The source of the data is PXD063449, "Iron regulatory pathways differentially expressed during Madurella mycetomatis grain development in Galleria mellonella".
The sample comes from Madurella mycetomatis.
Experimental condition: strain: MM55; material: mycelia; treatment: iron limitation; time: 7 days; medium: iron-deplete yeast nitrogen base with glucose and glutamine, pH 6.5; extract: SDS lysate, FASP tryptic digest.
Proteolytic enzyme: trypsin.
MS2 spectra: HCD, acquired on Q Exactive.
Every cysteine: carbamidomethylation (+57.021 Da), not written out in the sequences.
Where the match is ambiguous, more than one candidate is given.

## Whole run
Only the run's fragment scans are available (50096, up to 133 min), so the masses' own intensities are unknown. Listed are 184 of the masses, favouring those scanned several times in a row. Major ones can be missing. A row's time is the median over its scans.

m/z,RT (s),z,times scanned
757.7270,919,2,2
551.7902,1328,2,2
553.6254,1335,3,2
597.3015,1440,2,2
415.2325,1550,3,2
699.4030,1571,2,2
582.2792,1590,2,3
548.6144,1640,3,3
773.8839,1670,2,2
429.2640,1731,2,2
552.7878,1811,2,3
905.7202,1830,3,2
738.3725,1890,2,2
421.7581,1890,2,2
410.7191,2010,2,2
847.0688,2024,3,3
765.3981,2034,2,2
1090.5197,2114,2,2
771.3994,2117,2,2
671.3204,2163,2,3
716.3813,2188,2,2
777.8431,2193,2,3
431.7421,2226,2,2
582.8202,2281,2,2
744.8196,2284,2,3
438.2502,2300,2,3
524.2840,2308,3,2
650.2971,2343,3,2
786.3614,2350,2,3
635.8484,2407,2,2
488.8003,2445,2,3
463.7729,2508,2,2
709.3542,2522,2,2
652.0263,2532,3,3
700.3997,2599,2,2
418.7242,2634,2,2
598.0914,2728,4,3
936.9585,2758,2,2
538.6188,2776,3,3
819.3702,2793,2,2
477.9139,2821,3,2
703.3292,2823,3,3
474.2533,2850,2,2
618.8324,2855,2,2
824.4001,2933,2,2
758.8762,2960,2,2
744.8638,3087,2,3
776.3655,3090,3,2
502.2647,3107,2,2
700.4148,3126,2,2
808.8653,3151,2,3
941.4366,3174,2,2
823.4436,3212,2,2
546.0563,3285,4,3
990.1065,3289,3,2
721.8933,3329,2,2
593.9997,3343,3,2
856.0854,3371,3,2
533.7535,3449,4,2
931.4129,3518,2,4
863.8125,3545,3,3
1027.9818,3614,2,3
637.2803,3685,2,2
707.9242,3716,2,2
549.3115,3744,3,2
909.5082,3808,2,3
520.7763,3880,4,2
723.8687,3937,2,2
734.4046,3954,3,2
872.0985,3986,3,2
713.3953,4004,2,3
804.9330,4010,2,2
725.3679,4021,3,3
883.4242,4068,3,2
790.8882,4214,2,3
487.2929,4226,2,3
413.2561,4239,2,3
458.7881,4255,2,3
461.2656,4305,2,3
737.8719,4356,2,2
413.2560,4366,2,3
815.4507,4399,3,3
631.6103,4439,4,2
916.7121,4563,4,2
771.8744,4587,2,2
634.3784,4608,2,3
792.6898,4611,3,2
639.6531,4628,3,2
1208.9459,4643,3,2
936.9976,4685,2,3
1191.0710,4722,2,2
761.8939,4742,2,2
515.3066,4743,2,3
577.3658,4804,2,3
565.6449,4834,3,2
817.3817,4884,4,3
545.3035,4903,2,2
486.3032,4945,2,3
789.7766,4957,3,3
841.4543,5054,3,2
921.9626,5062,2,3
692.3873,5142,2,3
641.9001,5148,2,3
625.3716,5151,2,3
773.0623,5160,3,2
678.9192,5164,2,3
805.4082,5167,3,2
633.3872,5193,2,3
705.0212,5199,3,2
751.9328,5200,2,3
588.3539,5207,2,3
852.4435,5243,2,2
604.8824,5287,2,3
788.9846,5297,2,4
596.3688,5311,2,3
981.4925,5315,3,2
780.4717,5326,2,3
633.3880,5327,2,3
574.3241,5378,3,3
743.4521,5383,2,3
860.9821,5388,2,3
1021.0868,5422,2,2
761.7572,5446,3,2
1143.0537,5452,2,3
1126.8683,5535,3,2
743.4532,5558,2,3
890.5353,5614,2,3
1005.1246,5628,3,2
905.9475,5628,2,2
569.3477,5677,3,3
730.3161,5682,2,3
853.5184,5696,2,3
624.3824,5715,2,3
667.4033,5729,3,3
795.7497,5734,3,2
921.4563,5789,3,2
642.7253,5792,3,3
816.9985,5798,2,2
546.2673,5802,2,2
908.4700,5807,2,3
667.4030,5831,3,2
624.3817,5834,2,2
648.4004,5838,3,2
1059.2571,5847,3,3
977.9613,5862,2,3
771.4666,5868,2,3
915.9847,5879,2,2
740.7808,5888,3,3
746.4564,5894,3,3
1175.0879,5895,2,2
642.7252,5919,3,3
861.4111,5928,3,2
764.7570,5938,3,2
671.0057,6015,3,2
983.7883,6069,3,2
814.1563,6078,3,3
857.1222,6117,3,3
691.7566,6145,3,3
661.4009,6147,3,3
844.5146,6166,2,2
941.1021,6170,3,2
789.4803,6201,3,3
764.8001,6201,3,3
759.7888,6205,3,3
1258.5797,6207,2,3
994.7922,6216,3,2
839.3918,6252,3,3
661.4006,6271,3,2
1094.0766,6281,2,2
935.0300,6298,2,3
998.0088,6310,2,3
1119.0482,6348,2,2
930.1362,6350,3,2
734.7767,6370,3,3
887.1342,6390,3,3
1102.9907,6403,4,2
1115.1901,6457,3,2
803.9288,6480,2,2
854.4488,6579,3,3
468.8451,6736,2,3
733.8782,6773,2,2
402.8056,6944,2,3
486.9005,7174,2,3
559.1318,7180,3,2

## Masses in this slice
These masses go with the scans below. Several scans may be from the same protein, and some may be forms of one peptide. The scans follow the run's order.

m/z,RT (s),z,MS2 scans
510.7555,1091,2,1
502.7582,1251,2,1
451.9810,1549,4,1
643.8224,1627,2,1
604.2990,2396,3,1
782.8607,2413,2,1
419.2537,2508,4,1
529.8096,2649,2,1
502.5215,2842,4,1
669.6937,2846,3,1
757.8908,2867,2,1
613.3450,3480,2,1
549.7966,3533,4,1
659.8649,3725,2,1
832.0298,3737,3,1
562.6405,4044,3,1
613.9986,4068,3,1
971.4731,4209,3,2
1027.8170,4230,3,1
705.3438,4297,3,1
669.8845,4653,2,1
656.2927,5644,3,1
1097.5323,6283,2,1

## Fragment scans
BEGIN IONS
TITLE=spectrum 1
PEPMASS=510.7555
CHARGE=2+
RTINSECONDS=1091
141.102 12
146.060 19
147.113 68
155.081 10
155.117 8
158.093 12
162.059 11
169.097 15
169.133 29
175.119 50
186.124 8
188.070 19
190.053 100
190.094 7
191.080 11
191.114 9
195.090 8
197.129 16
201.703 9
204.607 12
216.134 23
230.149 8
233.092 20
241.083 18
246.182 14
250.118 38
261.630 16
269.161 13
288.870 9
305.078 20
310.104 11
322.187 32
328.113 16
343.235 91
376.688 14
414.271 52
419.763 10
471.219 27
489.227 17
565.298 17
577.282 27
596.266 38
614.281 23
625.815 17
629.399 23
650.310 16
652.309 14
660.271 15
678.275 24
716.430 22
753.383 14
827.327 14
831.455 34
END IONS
Peptide candidates:
1. [+42.0106]-M[+15.9949]DSSKAPVK (near certain, 99%)
Protein: 40S ribosomal protein S28 (MMYC01_201880, A0A175WBA6)
Peaks accounted for: {"internal AP-CO": 141.10, "y1": 147.11, "a1": 162.06, "internal AP": 169.10, "internal PV-CO": 169.13, "b1": 190.05, "internal PV": 197.13, "internal SK": 216.13, "b2-CH4SO": 241.08, "y2": 246.18, "b2": 305.08, "b3-CH4SO": 328.11, "y3": 343.24, "y4": 414.27, "b6-CH4SO": 614.28, "y6": 629.40, "b6-H2O": 660.27, "b6": 678.28, "y7": 716.43, "y8": 831.46}

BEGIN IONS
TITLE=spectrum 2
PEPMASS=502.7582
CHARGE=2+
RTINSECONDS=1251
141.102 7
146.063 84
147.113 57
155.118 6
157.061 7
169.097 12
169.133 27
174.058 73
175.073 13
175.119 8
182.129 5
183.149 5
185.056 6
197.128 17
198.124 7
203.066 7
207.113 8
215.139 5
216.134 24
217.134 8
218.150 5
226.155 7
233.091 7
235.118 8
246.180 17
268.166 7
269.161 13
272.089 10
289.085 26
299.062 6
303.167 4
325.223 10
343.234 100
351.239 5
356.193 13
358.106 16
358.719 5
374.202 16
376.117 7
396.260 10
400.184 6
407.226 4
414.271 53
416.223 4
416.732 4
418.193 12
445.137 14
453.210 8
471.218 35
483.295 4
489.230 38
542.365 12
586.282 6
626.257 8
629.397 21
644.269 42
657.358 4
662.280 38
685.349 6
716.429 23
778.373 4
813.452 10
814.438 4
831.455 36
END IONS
Compared with scan 1, this peptide measures about 15.99 Da lighter. The peaks in common include that scan's y1, y2, y3, y4, y6, y7 and y8. Moved by the same mass: that scan's b1 to 174.06, b2 to 289.09, b6 to 662.28.
Peptide candidates:
1. [+42.0106]-MDSSKAPVK (near certain, 99%)
Protein: 40S ribosomal protein S28 (MMYC01_201880, A0A175WBA6)
Peaks accounted for: {"internal AP-CO": 141.10, "a1": 146.06, "y1": 147.11, "internal SS-H2O": 157.06, "internal AP": 169.10, "internal PV-CO": 169.13, "b1": 174.06, "internal SS": 175.07, "internal DS-H2O": 185.06, "internal PV": 197.13, "internal SK-H2O": 198.12, "internal DS": 203.07, "internal SK": 216.13, "y2": 246.18, "internal APV": 268.17, "b2": 289.09, "internal SSK": 303.17, "y3-H2O": 325.22, "y3": 343.23, "b3-H2O": 358.11, "y7++": 358.72, "internal SSKA": 374.20, "b3": 376.12, "y4-H2O": 396.26, "y8-H2O++": 407.23, "y4": 414.27, "internal DSSK": 418.19, "b4-H2O": 445.14, "y5": 542.37, "y6": 629.40, "b6-H2O": 644.27, "b6": 662.28, "y7": 716.43, "y8-H2O": 813.45, "y8": 831.46}

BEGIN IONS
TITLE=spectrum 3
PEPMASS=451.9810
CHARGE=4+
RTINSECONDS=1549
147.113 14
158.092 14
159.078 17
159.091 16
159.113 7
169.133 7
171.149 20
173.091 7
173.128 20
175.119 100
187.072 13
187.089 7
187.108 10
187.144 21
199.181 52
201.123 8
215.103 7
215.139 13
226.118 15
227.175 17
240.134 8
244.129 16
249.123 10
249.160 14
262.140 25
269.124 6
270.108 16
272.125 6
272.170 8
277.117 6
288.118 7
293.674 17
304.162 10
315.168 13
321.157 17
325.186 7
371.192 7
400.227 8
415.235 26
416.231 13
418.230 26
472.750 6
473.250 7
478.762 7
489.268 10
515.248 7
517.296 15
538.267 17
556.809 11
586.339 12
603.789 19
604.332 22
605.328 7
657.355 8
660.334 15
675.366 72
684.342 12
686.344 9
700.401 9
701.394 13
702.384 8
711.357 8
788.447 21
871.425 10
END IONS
Peptide candidates:
1. VVDATLMMDKDTGRPR (near certain, 99%)
Protein: Nuclear polyadenylated RNA-binding protein 4 (MMYC01_202230, A0A175WAB9)
Peaks accounted for: {"y1-NH3": 158.09, "a2": 171.15, "y1": 175.12, "internal DAT-H2O": 270.11, "y2": 272.17, "internal DAT": 288.12, "y5++": 293.67, "y7++": 415.24, "y8++": 472.75, "y8++ isotope": 473.25, "y9++": 538.27, "y5": 586.34, "y10++": 603.79, "y11++": 660.33, "y6-NH3": 684.34}

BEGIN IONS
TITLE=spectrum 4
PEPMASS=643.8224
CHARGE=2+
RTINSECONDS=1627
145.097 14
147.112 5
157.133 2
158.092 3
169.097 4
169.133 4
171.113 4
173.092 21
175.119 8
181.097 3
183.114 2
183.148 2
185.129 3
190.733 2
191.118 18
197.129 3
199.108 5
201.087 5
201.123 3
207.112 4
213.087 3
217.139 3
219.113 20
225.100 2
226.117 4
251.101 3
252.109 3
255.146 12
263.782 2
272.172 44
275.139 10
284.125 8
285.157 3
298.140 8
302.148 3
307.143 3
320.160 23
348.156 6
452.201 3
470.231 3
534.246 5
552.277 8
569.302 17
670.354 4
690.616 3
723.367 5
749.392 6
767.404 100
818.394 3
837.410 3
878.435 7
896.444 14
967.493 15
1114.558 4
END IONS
Peptide candidates:
1. TAFAEPTPAEPR (near certain, 99%)
Protein: 37S ribosomal protein MRP4, mitochondrial (MMYC01_205394, A0A175W0P2)
Peaks accounted for: {"a2": 145.10, "y1-NH3": 158.09, "internal PA": 169.10, "internal PT-CO": 171.11, "b2": 173.09, "y1": 175.12, "internal PT-H2O": 181.10, "internal AF-CO": 191.12, "internal PT": 199.11, "internal AE": 201.09, "internal AF": 219.11, "y2-NH3": 255.15, "y2": 272.17, "internal AEP": 298.14, "b3-H2O": 302.15, "b3": 320.16, "internal FAE": 348.16, "y5-NH3": 552.28, "y5": 569.30, "y6": 670.35, "y7-H2O": 749.39, "y7": 767.40, "y8-H2O": 878.44, "y8": 896.44, "y9": 967.49, "y10": 1114.56}

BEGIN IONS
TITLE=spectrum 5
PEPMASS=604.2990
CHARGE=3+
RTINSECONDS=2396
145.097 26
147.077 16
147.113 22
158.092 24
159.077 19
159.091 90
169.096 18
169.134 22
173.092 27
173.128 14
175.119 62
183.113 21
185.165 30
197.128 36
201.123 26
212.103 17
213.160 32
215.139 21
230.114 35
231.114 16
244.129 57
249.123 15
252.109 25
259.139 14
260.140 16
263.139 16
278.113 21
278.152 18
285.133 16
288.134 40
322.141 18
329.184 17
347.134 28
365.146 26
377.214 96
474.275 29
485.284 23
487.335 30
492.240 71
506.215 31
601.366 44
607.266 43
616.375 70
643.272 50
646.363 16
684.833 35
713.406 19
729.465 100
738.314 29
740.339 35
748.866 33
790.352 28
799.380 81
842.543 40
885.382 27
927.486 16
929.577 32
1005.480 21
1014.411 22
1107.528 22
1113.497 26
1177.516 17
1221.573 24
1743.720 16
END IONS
Peptide candidates:
1. GGVTQVRVEFMDDTTR (near certain, 99%)
Protein: 40S ribosomal protein S28 (MMYC01_201880, A0A175WBA6)
Peaks accounted for: {"y1-NH3": 158.09, "y1": 175.12, "y2-NH3": 259.14, "internal VTQ": 329.18, "y3": 377.21, "internal TQVR": 485.28, "y4": 492.24, "y5": 607.27, "y11++": 684.83, "y6": 738.31, "y12-NH3++": 740.34, "y12++": 748.87, "y13++": 799.38, "y7": 885.38, "y8": 1014.41, "y9": 1113.50}

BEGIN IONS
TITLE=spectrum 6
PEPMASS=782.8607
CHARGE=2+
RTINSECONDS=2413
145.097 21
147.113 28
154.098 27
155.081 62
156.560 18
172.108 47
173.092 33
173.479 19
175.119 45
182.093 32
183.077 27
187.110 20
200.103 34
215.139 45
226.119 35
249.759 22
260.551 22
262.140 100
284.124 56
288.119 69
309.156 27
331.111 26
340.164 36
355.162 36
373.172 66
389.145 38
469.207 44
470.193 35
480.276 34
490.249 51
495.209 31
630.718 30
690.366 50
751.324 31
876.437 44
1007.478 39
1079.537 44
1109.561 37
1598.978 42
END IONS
Peptide candidates:
1. QATADAMADSLVEDK (near certain, 99%)
Protein: CUE domain-containing protein 5 (MMYC01_205405, A0A175W3R9)
Peaks accounted for: {"internal AT-CO": 145.10, "y1": 147.11, "internal AT-H2O": 155.08, "a2": 172.11, "internal AT": 173.09, "b2-H2O": 182.09, "b2-NH3": 183.08, "b2": 200.10, "y2": 262.14, "b3-NH3": 284.12, "internal TAD": 288.12, "b4-NH3": 355.16, "y3-H2O": 373.17, "b5-H2O": 469.21, "b5-NH3": 470.19, "y4": 490.25, "y6": 690.37, "y8": 876.44, "y9": 1007.48}

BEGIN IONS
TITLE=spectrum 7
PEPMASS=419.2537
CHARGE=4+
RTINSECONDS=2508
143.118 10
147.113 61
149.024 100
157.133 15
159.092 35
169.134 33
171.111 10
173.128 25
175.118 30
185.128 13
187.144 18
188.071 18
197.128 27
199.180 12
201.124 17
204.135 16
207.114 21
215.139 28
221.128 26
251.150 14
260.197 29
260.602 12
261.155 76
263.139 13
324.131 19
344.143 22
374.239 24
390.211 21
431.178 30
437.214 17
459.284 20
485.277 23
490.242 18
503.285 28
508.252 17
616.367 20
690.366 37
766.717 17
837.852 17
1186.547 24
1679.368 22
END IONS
Peptide candidates:
1. LAGEHLKPVLLELGGK (near certain, 99%)
Protein: Vanillin dehydrogenase (MMYC01_209593, A0A175VTI5)
Peaks accounted for: {"y1": 147.11, "a2": 157.13, "b2": 185.13, "y2": 204.14, "y3": 261.16, "internal GEH": 324.13, "y4": 374.24, "internal GEHL": 437.21, "y5-H2O": 485.28, "b5-H2O": 490.24, "y5": 503.29, "b5": 508.25, "y6": 616.37}

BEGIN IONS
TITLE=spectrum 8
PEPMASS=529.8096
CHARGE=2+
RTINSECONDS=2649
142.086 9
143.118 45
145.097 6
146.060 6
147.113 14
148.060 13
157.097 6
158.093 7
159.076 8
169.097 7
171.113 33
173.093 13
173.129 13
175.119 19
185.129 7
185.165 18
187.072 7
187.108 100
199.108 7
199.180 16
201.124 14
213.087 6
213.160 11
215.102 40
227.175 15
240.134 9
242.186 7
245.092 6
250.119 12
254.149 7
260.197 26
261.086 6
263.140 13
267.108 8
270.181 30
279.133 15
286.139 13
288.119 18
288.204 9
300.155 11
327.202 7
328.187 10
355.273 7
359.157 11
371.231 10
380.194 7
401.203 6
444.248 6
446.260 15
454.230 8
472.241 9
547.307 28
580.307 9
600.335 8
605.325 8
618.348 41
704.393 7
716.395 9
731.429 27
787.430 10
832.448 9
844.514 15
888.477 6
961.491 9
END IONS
Peptide candidates:
1. DVILATGELK (near certain, 99%)
Protein: 37S ribosomal protein MRP4, mitochondrial (MMYC01_205394, A0A175W0P2)
Peaks accounted for: {"y1": 147.11, "a2": 187.11, "b2": 215.10, "y2-H2O": 242.19, "y2": 260.20, "internal TGE": 288.12, "internal GEL": 300.16, "b3": 328.19, "internal ATGE": 359.16, "y3-H2O": 371.23, "internal TGEL": 401.20, "y4": 446.26, "y5": 547.31, "y6-H2O": 600.34, "y6": 618.35, "y7": 731.43, "y8": 844.51}

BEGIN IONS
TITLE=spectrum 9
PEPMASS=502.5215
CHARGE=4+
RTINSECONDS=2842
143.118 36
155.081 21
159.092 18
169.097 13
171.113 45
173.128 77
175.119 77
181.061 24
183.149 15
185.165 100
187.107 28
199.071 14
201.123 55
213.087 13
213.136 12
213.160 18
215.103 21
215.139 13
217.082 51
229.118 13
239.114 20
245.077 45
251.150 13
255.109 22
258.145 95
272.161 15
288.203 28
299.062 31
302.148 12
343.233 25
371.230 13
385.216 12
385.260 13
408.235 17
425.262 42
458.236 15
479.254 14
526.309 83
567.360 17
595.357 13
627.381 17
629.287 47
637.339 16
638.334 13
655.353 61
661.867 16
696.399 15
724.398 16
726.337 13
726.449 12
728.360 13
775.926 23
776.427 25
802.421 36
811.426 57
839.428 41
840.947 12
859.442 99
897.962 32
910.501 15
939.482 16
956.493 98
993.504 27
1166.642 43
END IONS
Peptide candidates:
1. IVDELDRPLPGFETHLR (near certain, 99%)
Protein: 37S ribosomal protein MRP4, mitochondrial (MMYC01_205394, A0A175W0P2)
Peaks accounted for: {"internal PG": 155.08, "y1": 175.12, "a2": 185.17, "internal VD-CO": 187.11, "internal LD-CO": 201.12, "y3++": 213.14, "b2": 213.16, "internal VD": 215.10, "internal DE-CO": 217.08, "internal LD": 229.12, "internal TH": 239.11, "internal DE": 245.08, "internal HL": 251.15, "y2": 288.20, "internal PGF": 302.15, "y3-NH3": 408.24, "y3": 425.26, "y4": 526.31, "y5-H2O": 637.34, "y5": 655.35, "y11++": 661.87, "y13++": 775.93, "y13++ isotope": 776.43, "y6": 802.42, "y7": 859.44, "y15++": 897.96, "y8": 956.49, "y10": 1166.64}

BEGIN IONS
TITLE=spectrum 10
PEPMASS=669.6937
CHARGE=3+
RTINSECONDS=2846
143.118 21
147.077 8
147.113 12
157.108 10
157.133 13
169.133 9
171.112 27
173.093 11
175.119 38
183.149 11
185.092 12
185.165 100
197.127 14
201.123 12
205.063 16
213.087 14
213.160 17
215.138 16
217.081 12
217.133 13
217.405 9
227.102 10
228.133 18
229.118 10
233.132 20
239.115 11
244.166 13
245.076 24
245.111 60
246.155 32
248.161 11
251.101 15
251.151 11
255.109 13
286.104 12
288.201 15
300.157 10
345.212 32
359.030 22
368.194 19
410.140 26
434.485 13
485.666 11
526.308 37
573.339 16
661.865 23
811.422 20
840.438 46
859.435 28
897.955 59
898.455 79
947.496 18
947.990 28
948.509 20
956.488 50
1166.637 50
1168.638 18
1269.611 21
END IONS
The same neutral mass as scan 9, in a different charge state and at about the same time. Shared peaks include scan 9's y1, y2, y4, y7, y8, y10, y11++ and y15++.
Peptide candidates:
1. IVDELDRPLPGFETHLR (near certain, 99%)
Protein: 37S ribosomal protein MRP4, mitochondrial (MMYC01_205394, A0A175W0P2)
Peaks accounted for: {"y1-H2O": 157.11, "y1": 175.12, "a2": 185.17, "b2": 213.16, "y2": 288.20, "y4": 526.31, "y11++": 661.87, "y14++": 840.44, "y7": 859.44, "y15++": 897.96, "y15++ isotope": 898.46, "y16++": 947.50, "y16++ isotope": 947.99, "y8": 956.49, "y10": 1166.64}

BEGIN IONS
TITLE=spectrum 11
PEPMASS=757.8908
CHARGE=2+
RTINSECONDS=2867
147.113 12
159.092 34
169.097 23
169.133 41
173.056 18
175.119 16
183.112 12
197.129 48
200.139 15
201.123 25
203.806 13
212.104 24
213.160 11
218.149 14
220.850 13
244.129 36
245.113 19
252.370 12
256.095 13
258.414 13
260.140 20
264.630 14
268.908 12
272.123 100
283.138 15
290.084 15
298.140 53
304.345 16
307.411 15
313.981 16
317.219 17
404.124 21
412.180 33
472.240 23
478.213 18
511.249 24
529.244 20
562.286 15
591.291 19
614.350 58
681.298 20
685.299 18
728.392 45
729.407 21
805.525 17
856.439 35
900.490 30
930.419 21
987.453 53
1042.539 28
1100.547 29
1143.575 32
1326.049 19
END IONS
Peptide candidates:
1. DGVVTWQNPAEVAK isolated at M+1 (near certain, 99%)
Protein: 37S ribosomal protein MRP4, mitochondrial (MMYC01_205394, A0A175W0P2)
Peaks accounted for: {"y1": 147.11, "imm(W)": 159.09, "b2": 173.06, "y2-H2O": 200.14, "y2-NH3": 201.12, "y2": 218.15, "a3": 244.13, "b3": 272.12, "internal NPA": 283.14, "internal PAE": 298.14, "y3": 317.22, "internal NPAE": 412.18, "b5": 472.24, "y6": 614.35, "y7": 728.39, "y9": 1042.54, "y10": 1143.58}

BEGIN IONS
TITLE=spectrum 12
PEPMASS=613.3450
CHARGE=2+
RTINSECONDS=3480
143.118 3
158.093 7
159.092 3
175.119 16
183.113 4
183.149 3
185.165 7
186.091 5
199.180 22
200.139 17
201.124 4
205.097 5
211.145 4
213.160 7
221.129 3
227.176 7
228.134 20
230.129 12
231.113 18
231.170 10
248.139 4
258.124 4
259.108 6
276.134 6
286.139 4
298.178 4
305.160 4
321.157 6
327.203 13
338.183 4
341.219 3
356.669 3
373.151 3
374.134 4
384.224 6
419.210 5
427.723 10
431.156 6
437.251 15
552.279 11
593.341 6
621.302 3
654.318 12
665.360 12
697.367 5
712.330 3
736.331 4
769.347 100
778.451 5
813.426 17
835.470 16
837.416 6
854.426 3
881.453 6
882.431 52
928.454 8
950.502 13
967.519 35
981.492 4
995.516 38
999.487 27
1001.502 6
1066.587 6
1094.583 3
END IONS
Peptide candidates:
1. GPVREDDILVL (near certain, 98%)
Protein: 40S ribosomal protein S28 (MMYC01_201880, A0A175WBA6)
Peaks accounted for: {"y2-H2O": 213.16, "y2": 231.17, "b6": 654.32, "internal PVREDD": 712.33, "b7": 769.35, "b8": 882.43, "a9": 967.52, "b9": 995.52, "a10": 1066.59, "b10": 1094.58}

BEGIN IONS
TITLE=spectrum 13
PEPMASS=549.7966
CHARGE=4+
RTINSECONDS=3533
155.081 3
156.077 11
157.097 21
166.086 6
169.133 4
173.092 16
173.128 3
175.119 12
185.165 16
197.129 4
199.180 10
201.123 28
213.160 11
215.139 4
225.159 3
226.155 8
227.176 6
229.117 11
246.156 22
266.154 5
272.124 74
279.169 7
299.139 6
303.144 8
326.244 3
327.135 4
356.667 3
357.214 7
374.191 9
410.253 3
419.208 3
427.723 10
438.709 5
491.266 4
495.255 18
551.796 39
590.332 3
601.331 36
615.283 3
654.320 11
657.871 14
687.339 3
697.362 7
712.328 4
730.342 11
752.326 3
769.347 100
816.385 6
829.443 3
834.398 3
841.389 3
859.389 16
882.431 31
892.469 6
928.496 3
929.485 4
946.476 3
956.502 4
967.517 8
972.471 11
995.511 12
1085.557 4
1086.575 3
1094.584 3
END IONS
Relative to scan 12, the neutral mass is about 970.48 Da heavier. The peaks in common include that scan's b6, b7, b8, b9 and b10.
Peptide candidates:
1. GPVREDDILVLLESEREAR (near certain, 99%)
Protein: 40S ribosomal protein S28 (MMYC01_201880, A0A175WBA6)
Peaks accounted for: {"b2": 155.08, "internal PV-CO": 169.13, "y1": 175.12, "internal LV-CO": 185.17, "internal PV": 197.13, "internal IL-CO": 199.18, "internal DI-CO": 201.12, "internal LV": 213.16, "a3": 226.16, "internal IL": 227.18, "internal DI": 229.12, "y2": 246.16, "y4++": 266.15, "internal ILV": 326.24, "y6++": 374.19, "b4": 410.25, "y7++": 438.71, "y8++": 495.26, "y9++": 551.80, "y10++": 601.33, "b6": 654.32, "y11++": 657.87, "internal PVREDD": 712.33, "y6-NH3": 730.34, "b7-NH3": 752.33, "b7": 769.35, "y14++": 829.44, "y7-NH3": 859.39, "b8": 882.43, "a9": 967.52, "y8-NH3": 972.47, "b9": 995.51, "y9-NH3": 1085.56, "b10": 1094.58}

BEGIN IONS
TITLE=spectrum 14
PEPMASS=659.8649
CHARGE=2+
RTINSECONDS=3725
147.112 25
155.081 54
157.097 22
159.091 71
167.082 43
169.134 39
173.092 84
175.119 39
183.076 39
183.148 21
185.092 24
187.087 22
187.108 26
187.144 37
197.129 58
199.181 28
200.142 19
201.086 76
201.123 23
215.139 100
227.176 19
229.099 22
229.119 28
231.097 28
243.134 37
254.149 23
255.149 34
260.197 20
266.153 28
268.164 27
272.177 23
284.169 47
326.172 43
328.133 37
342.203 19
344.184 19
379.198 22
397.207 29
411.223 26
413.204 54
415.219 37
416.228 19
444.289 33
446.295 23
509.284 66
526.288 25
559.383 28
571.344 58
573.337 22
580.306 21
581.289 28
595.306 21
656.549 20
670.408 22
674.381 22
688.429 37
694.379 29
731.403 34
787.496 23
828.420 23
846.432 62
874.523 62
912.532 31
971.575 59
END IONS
Peptide candidates:
1. EAFPSVELSVIK (near certain, 99%)
Protein: CUE domain-containing protein 5 (MMYC01_205405, A0A175W3R9)
Peaks accounted for: {"y1": 147.11, "a2": 173.09, "b2-H2O": 183.08, "b2": 201.09, "y2": 260.20, "internal VEL": 342.20, "internal PSVE": 413.20, "y4": 446.30, "internal PSVEL": 526.29, "y5": 559.38, "y6-H2O": 670.41, "y6": 688.43, "y7": 787.50, "y8": 874.52, "y9": 971.58}

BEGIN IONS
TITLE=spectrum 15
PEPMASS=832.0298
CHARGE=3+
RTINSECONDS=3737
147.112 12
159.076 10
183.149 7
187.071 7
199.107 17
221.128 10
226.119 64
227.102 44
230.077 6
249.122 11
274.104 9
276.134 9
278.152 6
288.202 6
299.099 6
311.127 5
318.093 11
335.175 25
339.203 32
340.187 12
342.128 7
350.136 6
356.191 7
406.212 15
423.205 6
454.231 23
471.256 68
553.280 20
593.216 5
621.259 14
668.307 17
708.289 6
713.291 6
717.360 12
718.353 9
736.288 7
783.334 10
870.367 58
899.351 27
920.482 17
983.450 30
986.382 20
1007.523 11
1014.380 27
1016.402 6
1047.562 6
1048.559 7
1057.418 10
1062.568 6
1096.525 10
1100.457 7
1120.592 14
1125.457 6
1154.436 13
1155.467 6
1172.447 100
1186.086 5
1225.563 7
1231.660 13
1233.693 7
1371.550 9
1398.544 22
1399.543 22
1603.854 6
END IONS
Peptide candidates:
1. SADYDRYDADPELLSDDFAGMK (near certain, 99%)
Protein: CUE domain-containing protein 5 (MMYC01_205405, A0A175W3R9)
Peaks accounted for: {"y1": 147.11, "b2": 159.08, "b3": 274.10, "internal FAG": 276.13, "y2": 278.15, "internal SDD": 318.09, "y3": 335.18, "internal PEL": 340.19, "internal DPE": 342.13, "internal ADY": 350.14, "y4": 406.21, "y5": 553.28, "y6": 668.31, "b6": 708.29, "y7": 783.33, "y8": 870.37, "y9": 983.45, "b8": 986.38, "b9": 1057.42, "y10": 1096.53, "b20-NH3++": 1100.46, "b10-H2O": 1154.44, "b10": 1172.45, "y11": 1225.56, "b12": 1398.54, "b12 isotope": 1399.54}

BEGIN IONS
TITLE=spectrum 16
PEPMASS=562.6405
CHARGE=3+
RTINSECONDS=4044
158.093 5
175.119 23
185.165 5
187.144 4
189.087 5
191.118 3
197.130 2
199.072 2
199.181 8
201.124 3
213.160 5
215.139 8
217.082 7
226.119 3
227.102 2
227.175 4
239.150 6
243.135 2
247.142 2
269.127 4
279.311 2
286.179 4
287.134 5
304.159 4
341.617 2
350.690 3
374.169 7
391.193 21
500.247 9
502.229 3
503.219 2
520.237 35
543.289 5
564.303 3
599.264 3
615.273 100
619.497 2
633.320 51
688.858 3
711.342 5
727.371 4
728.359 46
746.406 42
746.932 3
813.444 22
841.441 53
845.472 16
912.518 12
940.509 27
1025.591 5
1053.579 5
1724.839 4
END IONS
Peptide candidates:
1. VREDDILVLLESER (near certain, 99%)
Protein: 40S ribosomal protein S28 (MMYC01_201880, A0A175WBA6)
Peaks accounted for: {"y1-NH3": 158.09, "y1": 175.12, "internal LV-CO": 185.17, "internal ES-CO": 189.09, "internal ES-H2O": 199.07, "internal IL-CO": 199.18, "internal LV": 213.16, "internal LE-CO": 215.14, "internal ES": 217.08, "internal IL": 227.18, "b2-NH3": 239.15, "internal LE": 243.14, "y2-NH3": 287.13, "y2": 304.16, "y3-NH3": 374.17, "y3": 391.19, "b4": 500.25, "y4-H2O": 502.23, "y4": 520.24, "b5": 615.27, "y5": 633.32, "b6": 728.36, "y6": 746.41, "a7": 813.44, "b7": 841.44, "y7": 845.47, "a8": 912.52, "b8": 940.51}

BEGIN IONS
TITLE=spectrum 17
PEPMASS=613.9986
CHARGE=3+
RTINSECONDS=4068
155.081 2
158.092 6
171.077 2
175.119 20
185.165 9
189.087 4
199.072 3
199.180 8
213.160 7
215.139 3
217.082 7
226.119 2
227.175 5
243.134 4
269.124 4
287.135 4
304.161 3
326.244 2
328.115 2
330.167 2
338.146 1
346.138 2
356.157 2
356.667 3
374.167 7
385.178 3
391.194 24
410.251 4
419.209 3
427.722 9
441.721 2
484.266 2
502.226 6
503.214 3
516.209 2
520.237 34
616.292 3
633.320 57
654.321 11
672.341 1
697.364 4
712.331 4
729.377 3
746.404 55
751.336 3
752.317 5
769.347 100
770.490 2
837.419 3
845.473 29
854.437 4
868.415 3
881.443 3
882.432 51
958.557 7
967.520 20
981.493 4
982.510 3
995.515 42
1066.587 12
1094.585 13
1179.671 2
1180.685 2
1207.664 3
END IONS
Relative to scan 16, the neutral mass is about 154.07 Da heavier. The peaks in common include scan 16's y1, y2, y3, y4, y5, y6 and y7. Moved by the same mass: scan 16's b4 to 654.32 (b6 here), b5 to 769.35 (b7 here), b6 to 882.43 (b8 here), b7 to 995.52 (b9 here), b8 to 1094.59 (b10 here).
Peptide candidates:
1. GPVREDDILVLLESER (near certain, 99%)
Protein: 40S ribosomal protein S28 (MMYC01_201880, A0A175WBA6)
Peaks accounted for: {"b2": 155.08, "y1-NH3": 158.09, "y1": 175.12, "internal LV-CO": 185.17, "internal ES-CO": 189.09, "internal ES-H2O": 199.07, "internal IL-CO": 199.18, "internal LV": 213.16, "internal LE-CO": 215.14, "internal ES": 217.08, "internal IL": 227.18, "internal LE": 243.13, "y2-NH3": 287.14, "y2": 304.16, "internal ILV": 326.24, "internal LES": 330.17, "y3-NH3": 374.17, "b7++": 385.18, "y3": 391.19, "b4": 410.25, "b8++": 441.72, "y4-H2O": 502.23, "y4-NH3": 503.21, "internal REDD": 516.21, "y4": 520.24, "y5-NH3": 616.29, "y5": 633.32, "b6": 654.32, "internal PVREDD": 712.33, "y6-NH3": 729.38, "y6": 746.40, "b7-H2O": 751.34, "b7-NH3": 752.32, "b7": 769.35, "y7": 845.47, "a8": 854.44, "b8": 882.43, "y8": 958.56, "a9": 967.52, "b9": 995.52, "a10": 1066.59, "b10": 1094.59, "a11": 1179.67, "a11 isotope": 1180.69, "b11": 1207.66}

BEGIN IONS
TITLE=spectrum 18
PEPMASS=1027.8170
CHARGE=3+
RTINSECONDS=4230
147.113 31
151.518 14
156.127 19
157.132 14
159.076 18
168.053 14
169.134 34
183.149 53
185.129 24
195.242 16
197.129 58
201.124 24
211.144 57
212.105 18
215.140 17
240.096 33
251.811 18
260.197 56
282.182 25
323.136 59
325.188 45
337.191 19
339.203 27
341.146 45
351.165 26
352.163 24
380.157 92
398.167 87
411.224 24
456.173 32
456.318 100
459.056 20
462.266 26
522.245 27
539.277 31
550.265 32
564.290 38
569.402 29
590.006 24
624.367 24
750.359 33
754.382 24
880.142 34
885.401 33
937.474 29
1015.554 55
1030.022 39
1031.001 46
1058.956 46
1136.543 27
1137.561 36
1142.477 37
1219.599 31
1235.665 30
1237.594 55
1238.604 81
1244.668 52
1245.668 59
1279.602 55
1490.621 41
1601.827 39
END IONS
Peptide candidates:
1. [-17.0265]-QQTGLGPQDDPYDREHSFLDDDLPVIK (very likely, 90%)
Protein: CUE domain-containing protein 5 (MMYC01_205405, A0A175W3R9)
Peaks accounted for: {"y1": 147.11, "a2": 212.11, "b2": 240.10, "y2": 260.20, "b3-H2O": 323.14, "internal GLGP": 325.19, "b3": 341.15, "b4-H2O": 380.16, "b4": 398.17, "internal PQDD": 456.17, "y4": 456.32, "b6-H2O": 550.27, "y5": 569.40}

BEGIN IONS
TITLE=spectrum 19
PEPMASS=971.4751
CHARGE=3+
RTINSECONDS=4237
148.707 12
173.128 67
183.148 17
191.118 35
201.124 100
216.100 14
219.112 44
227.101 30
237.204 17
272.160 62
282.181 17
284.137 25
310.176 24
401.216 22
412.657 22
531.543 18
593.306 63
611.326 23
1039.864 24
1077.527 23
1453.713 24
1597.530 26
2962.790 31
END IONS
Peptide candidates: no reliable match

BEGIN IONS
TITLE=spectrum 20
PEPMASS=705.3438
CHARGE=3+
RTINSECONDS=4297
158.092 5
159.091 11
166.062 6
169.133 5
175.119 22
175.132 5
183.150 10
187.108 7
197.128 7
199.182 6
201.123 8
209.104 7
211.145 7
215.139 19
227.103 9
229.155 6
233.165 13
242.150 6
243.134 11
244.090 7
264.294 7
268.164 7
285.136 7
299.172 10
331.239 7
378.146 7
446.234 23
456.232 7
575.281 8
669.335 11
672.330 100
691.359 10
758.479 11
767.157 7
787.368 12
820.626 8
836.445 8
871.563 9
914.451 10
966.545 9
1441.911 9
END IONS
Peptide candidates:
1. IEAAFHALLEMTDPEAAER (very likely, 90%)
Protein: CUE domain-containing protein 5 (MMYC01_205405, A0A175W3R9)
Peaks accounted for: {"y1-NH3": 158.09, "y1": 175.12, "internal HA": 209.10, "a2": 215.14, "internal PE": 227.10, "b2": 243.13, "internal FH": 285.14, "y4": 446.23, "y5": 575.28, "b6": 669.34, "y6": 672.33, "y7": 787.37, "b9": 966.55}

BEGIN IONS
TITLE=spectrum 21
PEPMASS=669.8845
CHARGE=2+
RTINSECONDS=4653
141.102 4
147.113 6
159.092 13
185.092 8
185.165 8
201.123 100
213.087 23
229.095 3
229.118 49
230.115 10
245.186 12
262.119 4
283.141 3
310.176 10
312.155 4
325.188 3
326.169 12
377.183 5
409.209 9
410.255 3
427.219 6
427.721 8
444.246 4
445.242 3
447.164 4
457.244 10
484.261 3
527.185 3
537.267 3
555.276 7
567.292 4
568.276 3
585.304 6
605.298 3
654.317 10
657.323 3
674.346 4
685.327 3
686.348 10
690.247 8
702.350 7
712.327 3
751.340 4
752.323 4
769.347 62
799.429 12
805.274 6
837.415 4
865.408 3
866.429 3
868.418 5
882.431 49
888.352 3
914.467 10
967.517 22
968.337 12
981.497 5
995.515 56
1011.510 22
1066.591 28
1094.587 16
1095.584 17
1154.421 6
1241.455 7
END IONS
Against scan 12, the neutral mass is about 113.08 Da heavier. The peaks in common include scan 12's b6, b7, b8, b9 and b10.
Peptide candidates:
1. GPVREDDILVLL (near certain, 99%)
Protein: 40S ribosomal protein S28 (MMYC01_201880, A0A175WBA6)
Peaks accounted for: {"y2": 245.19, "b4": 410.26, "b6": 654.32, "internal PVREDD": 712.33, "b7-H2O": 751.34, "b7-NH3": 752.32, "b7": 769.35, "b8-NH3": 865.41, "b8": 882.43, "a9": 967.52, "b9": 995.52, "a10": 1066.59, "b10": 1094.59, "b10 isotope": 1095.58}

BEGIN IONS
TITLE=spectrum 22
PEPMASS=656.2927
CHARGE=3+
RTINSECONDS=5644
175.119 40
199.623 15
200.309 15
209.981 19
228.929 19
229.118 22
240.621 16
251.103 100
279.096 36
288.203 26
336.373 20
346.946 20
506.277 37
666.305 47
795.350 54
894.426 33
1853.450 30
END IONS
Peptide candidates:
1. DYFSQFGEVVECTVMR (very likely, 90%)
Protein: Nuclear polyadenylated RNA-binding protein 4 (MMYC01_202230, A0A175WAB9)
Peaks accounted for: {"y1": 175.12, "internal EV": 229.12, "a2": 251.10, "b2": 279.10, "y4": 506.28, "y5": 666.31, "y6": 795.35, "y7": 894.43}

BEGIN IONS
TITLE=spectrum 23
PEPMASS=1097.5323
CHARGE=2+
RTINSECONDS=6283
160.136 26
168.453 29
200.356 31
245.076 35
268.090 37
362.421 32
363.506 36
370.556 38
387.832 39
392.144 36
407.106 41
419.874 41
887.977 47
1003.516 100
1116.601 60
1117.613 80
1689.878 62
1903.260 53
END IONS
Peptide candidates:
1. EDFLTDDELLTEMLGSPIR (toss-up, 60%)
Protein: 37S ribosomal protein MRP4, mitochondrial (MMYC01_205394, A0A175W0P2), if the peptide is right
Peaks accounted for: {"b2": 245.08, "b3": 392.14, "y9": 1003.52, "y10": 1116.60, "y10 isotope": 1117.61}

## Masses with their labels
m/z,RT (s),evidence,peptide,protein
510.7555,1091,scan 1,[+42.0106]-M[+15.9949]DSSKAPVK,40S ribosomal protein S28 (A0A175WBA6)
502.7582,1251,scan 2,[+42.0106]-MDSSKAPVK,40S ribosomal protein S28 (A0A175WBA6)
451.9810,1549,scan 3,VVDATLMMDKDTGRPR,Nuclear polyadenylated RNA-binding protein 4 (A0A175WAB9)
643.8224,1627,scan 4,TAFAEPTPAEPR,"37S ribosomal protein MRP4, mitochondrial (A0A175W0P2)"
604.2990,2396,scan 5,GGVTQVRVEFMDDTTR,40S ribosomal protein S28 (A0A175WBA6)
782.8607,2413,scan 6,QATADAMADSLVEDK,CUE domain-containing protein 5 (A0A175W3R9)
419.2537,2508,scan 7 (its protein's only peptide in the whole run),LAGEHLKPVLLELGGK,Vanillin dehydrogenase (A0A175VTI5) (rests on one peptide)
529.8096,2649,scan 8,DVILATGELK,"37S ribosomal protein MRP4, mitochondrial (A0A175W0P2)"
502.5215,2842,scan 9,IVDELDRPLPGFETHLR,"37S ribosomal protein MRP4, mitochondrial (A0A175W0P2)"
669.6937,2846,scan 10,IVDELDRPLPGFETHLR,"37S ribosomal protein MRP4, mitochondrial (A0A175W0P2)"
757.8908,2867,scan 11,DGVVTWQNPAEVAK isolated at M+1,"37S ribosomal protein MRP4, mitochondrial (A0A175W0P2)"
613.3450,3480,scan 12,GPVREDDILVL,40S ribosomal protein S28 (A0A175WBA6)
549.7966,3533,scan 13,GPVREDDILVLLESEREAR,40S ribosomal protein S28 (A0A175WBA6)
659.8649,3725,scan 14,EAFPSVELSVIK,CUE domain-containing protein 5 (A0A175W3R9)
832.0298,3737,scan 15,SADYDRYDADPELLSDDFAGMK,CUE domain-containing protein 5 (A0A175W3R9)
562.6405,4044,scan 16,VREDDILVLLESER,40S ribosomal protein S28 (A0A175WBA6)
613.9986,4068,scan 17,GPVREDDILVLLESER,40S ribosomal protein S28 (A0A175WBA6)
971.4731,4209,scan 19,unknown,-
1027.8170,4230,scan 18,[-17.0265]-QQTGLGPQDDPYDREHSFLDDDLPVIK,CUE domain-containing protein 5 (A0A175W3R9)
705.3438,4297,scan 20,IEAAFHALLEMTDPEAAER,CUE domain-containing protein 5 (A0A175W3R9)
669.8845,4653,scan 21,GPVREDDILVLL,40S ribosomal protein S28 (A0A175WBA6)
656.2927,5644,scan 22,DYFSQFGEVVECTVMR,Nuclear polyadenylated RNA-binding protein 4 (A0A175WAB9)
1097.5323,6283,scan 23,EDFLTDDELLTEMLGSPIR (uncertain),"37S ribosomal protein MRP4, mitochondrial (A0A175W0P2), if the peptide is right"

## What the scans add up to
- Scans 1, 2, 5, 12, 13, 16, 17 and 21: 7 peptides of 40S ribosomal protein S28 (MMYC01_201880, A0A175WBA6). These scans cover residues 1-9, 24-39 and 47-65 of its 68 residues.
- Scans 3 and 22: 2 peptides of Nuclear polyadenylated RNA-binding protein 4 (MMYC01_202230, A0A175WAB9). These scans cover residues 137-152 and 229-244 of its 590 residues.
- Scans 4, 8, 9, 10 and 11: 4 peptides of 37S ribosomal protein MRP4, mitochondrial (MMYC01_205394, A0A175W0P2). These scans cover residues 54-65, 226-252 and 335-348 of its 405 residues. Scan 23 may belong here too.
- Scans 6, 14, 15, 18 and 20: 5 peptides of CUE domain-containing protein 5 (MMYC01_205405, A0A175W3R9). These scans cover residues 83-94, 104-122, 186-212, 267-288 and 409-423 of its 431 residues.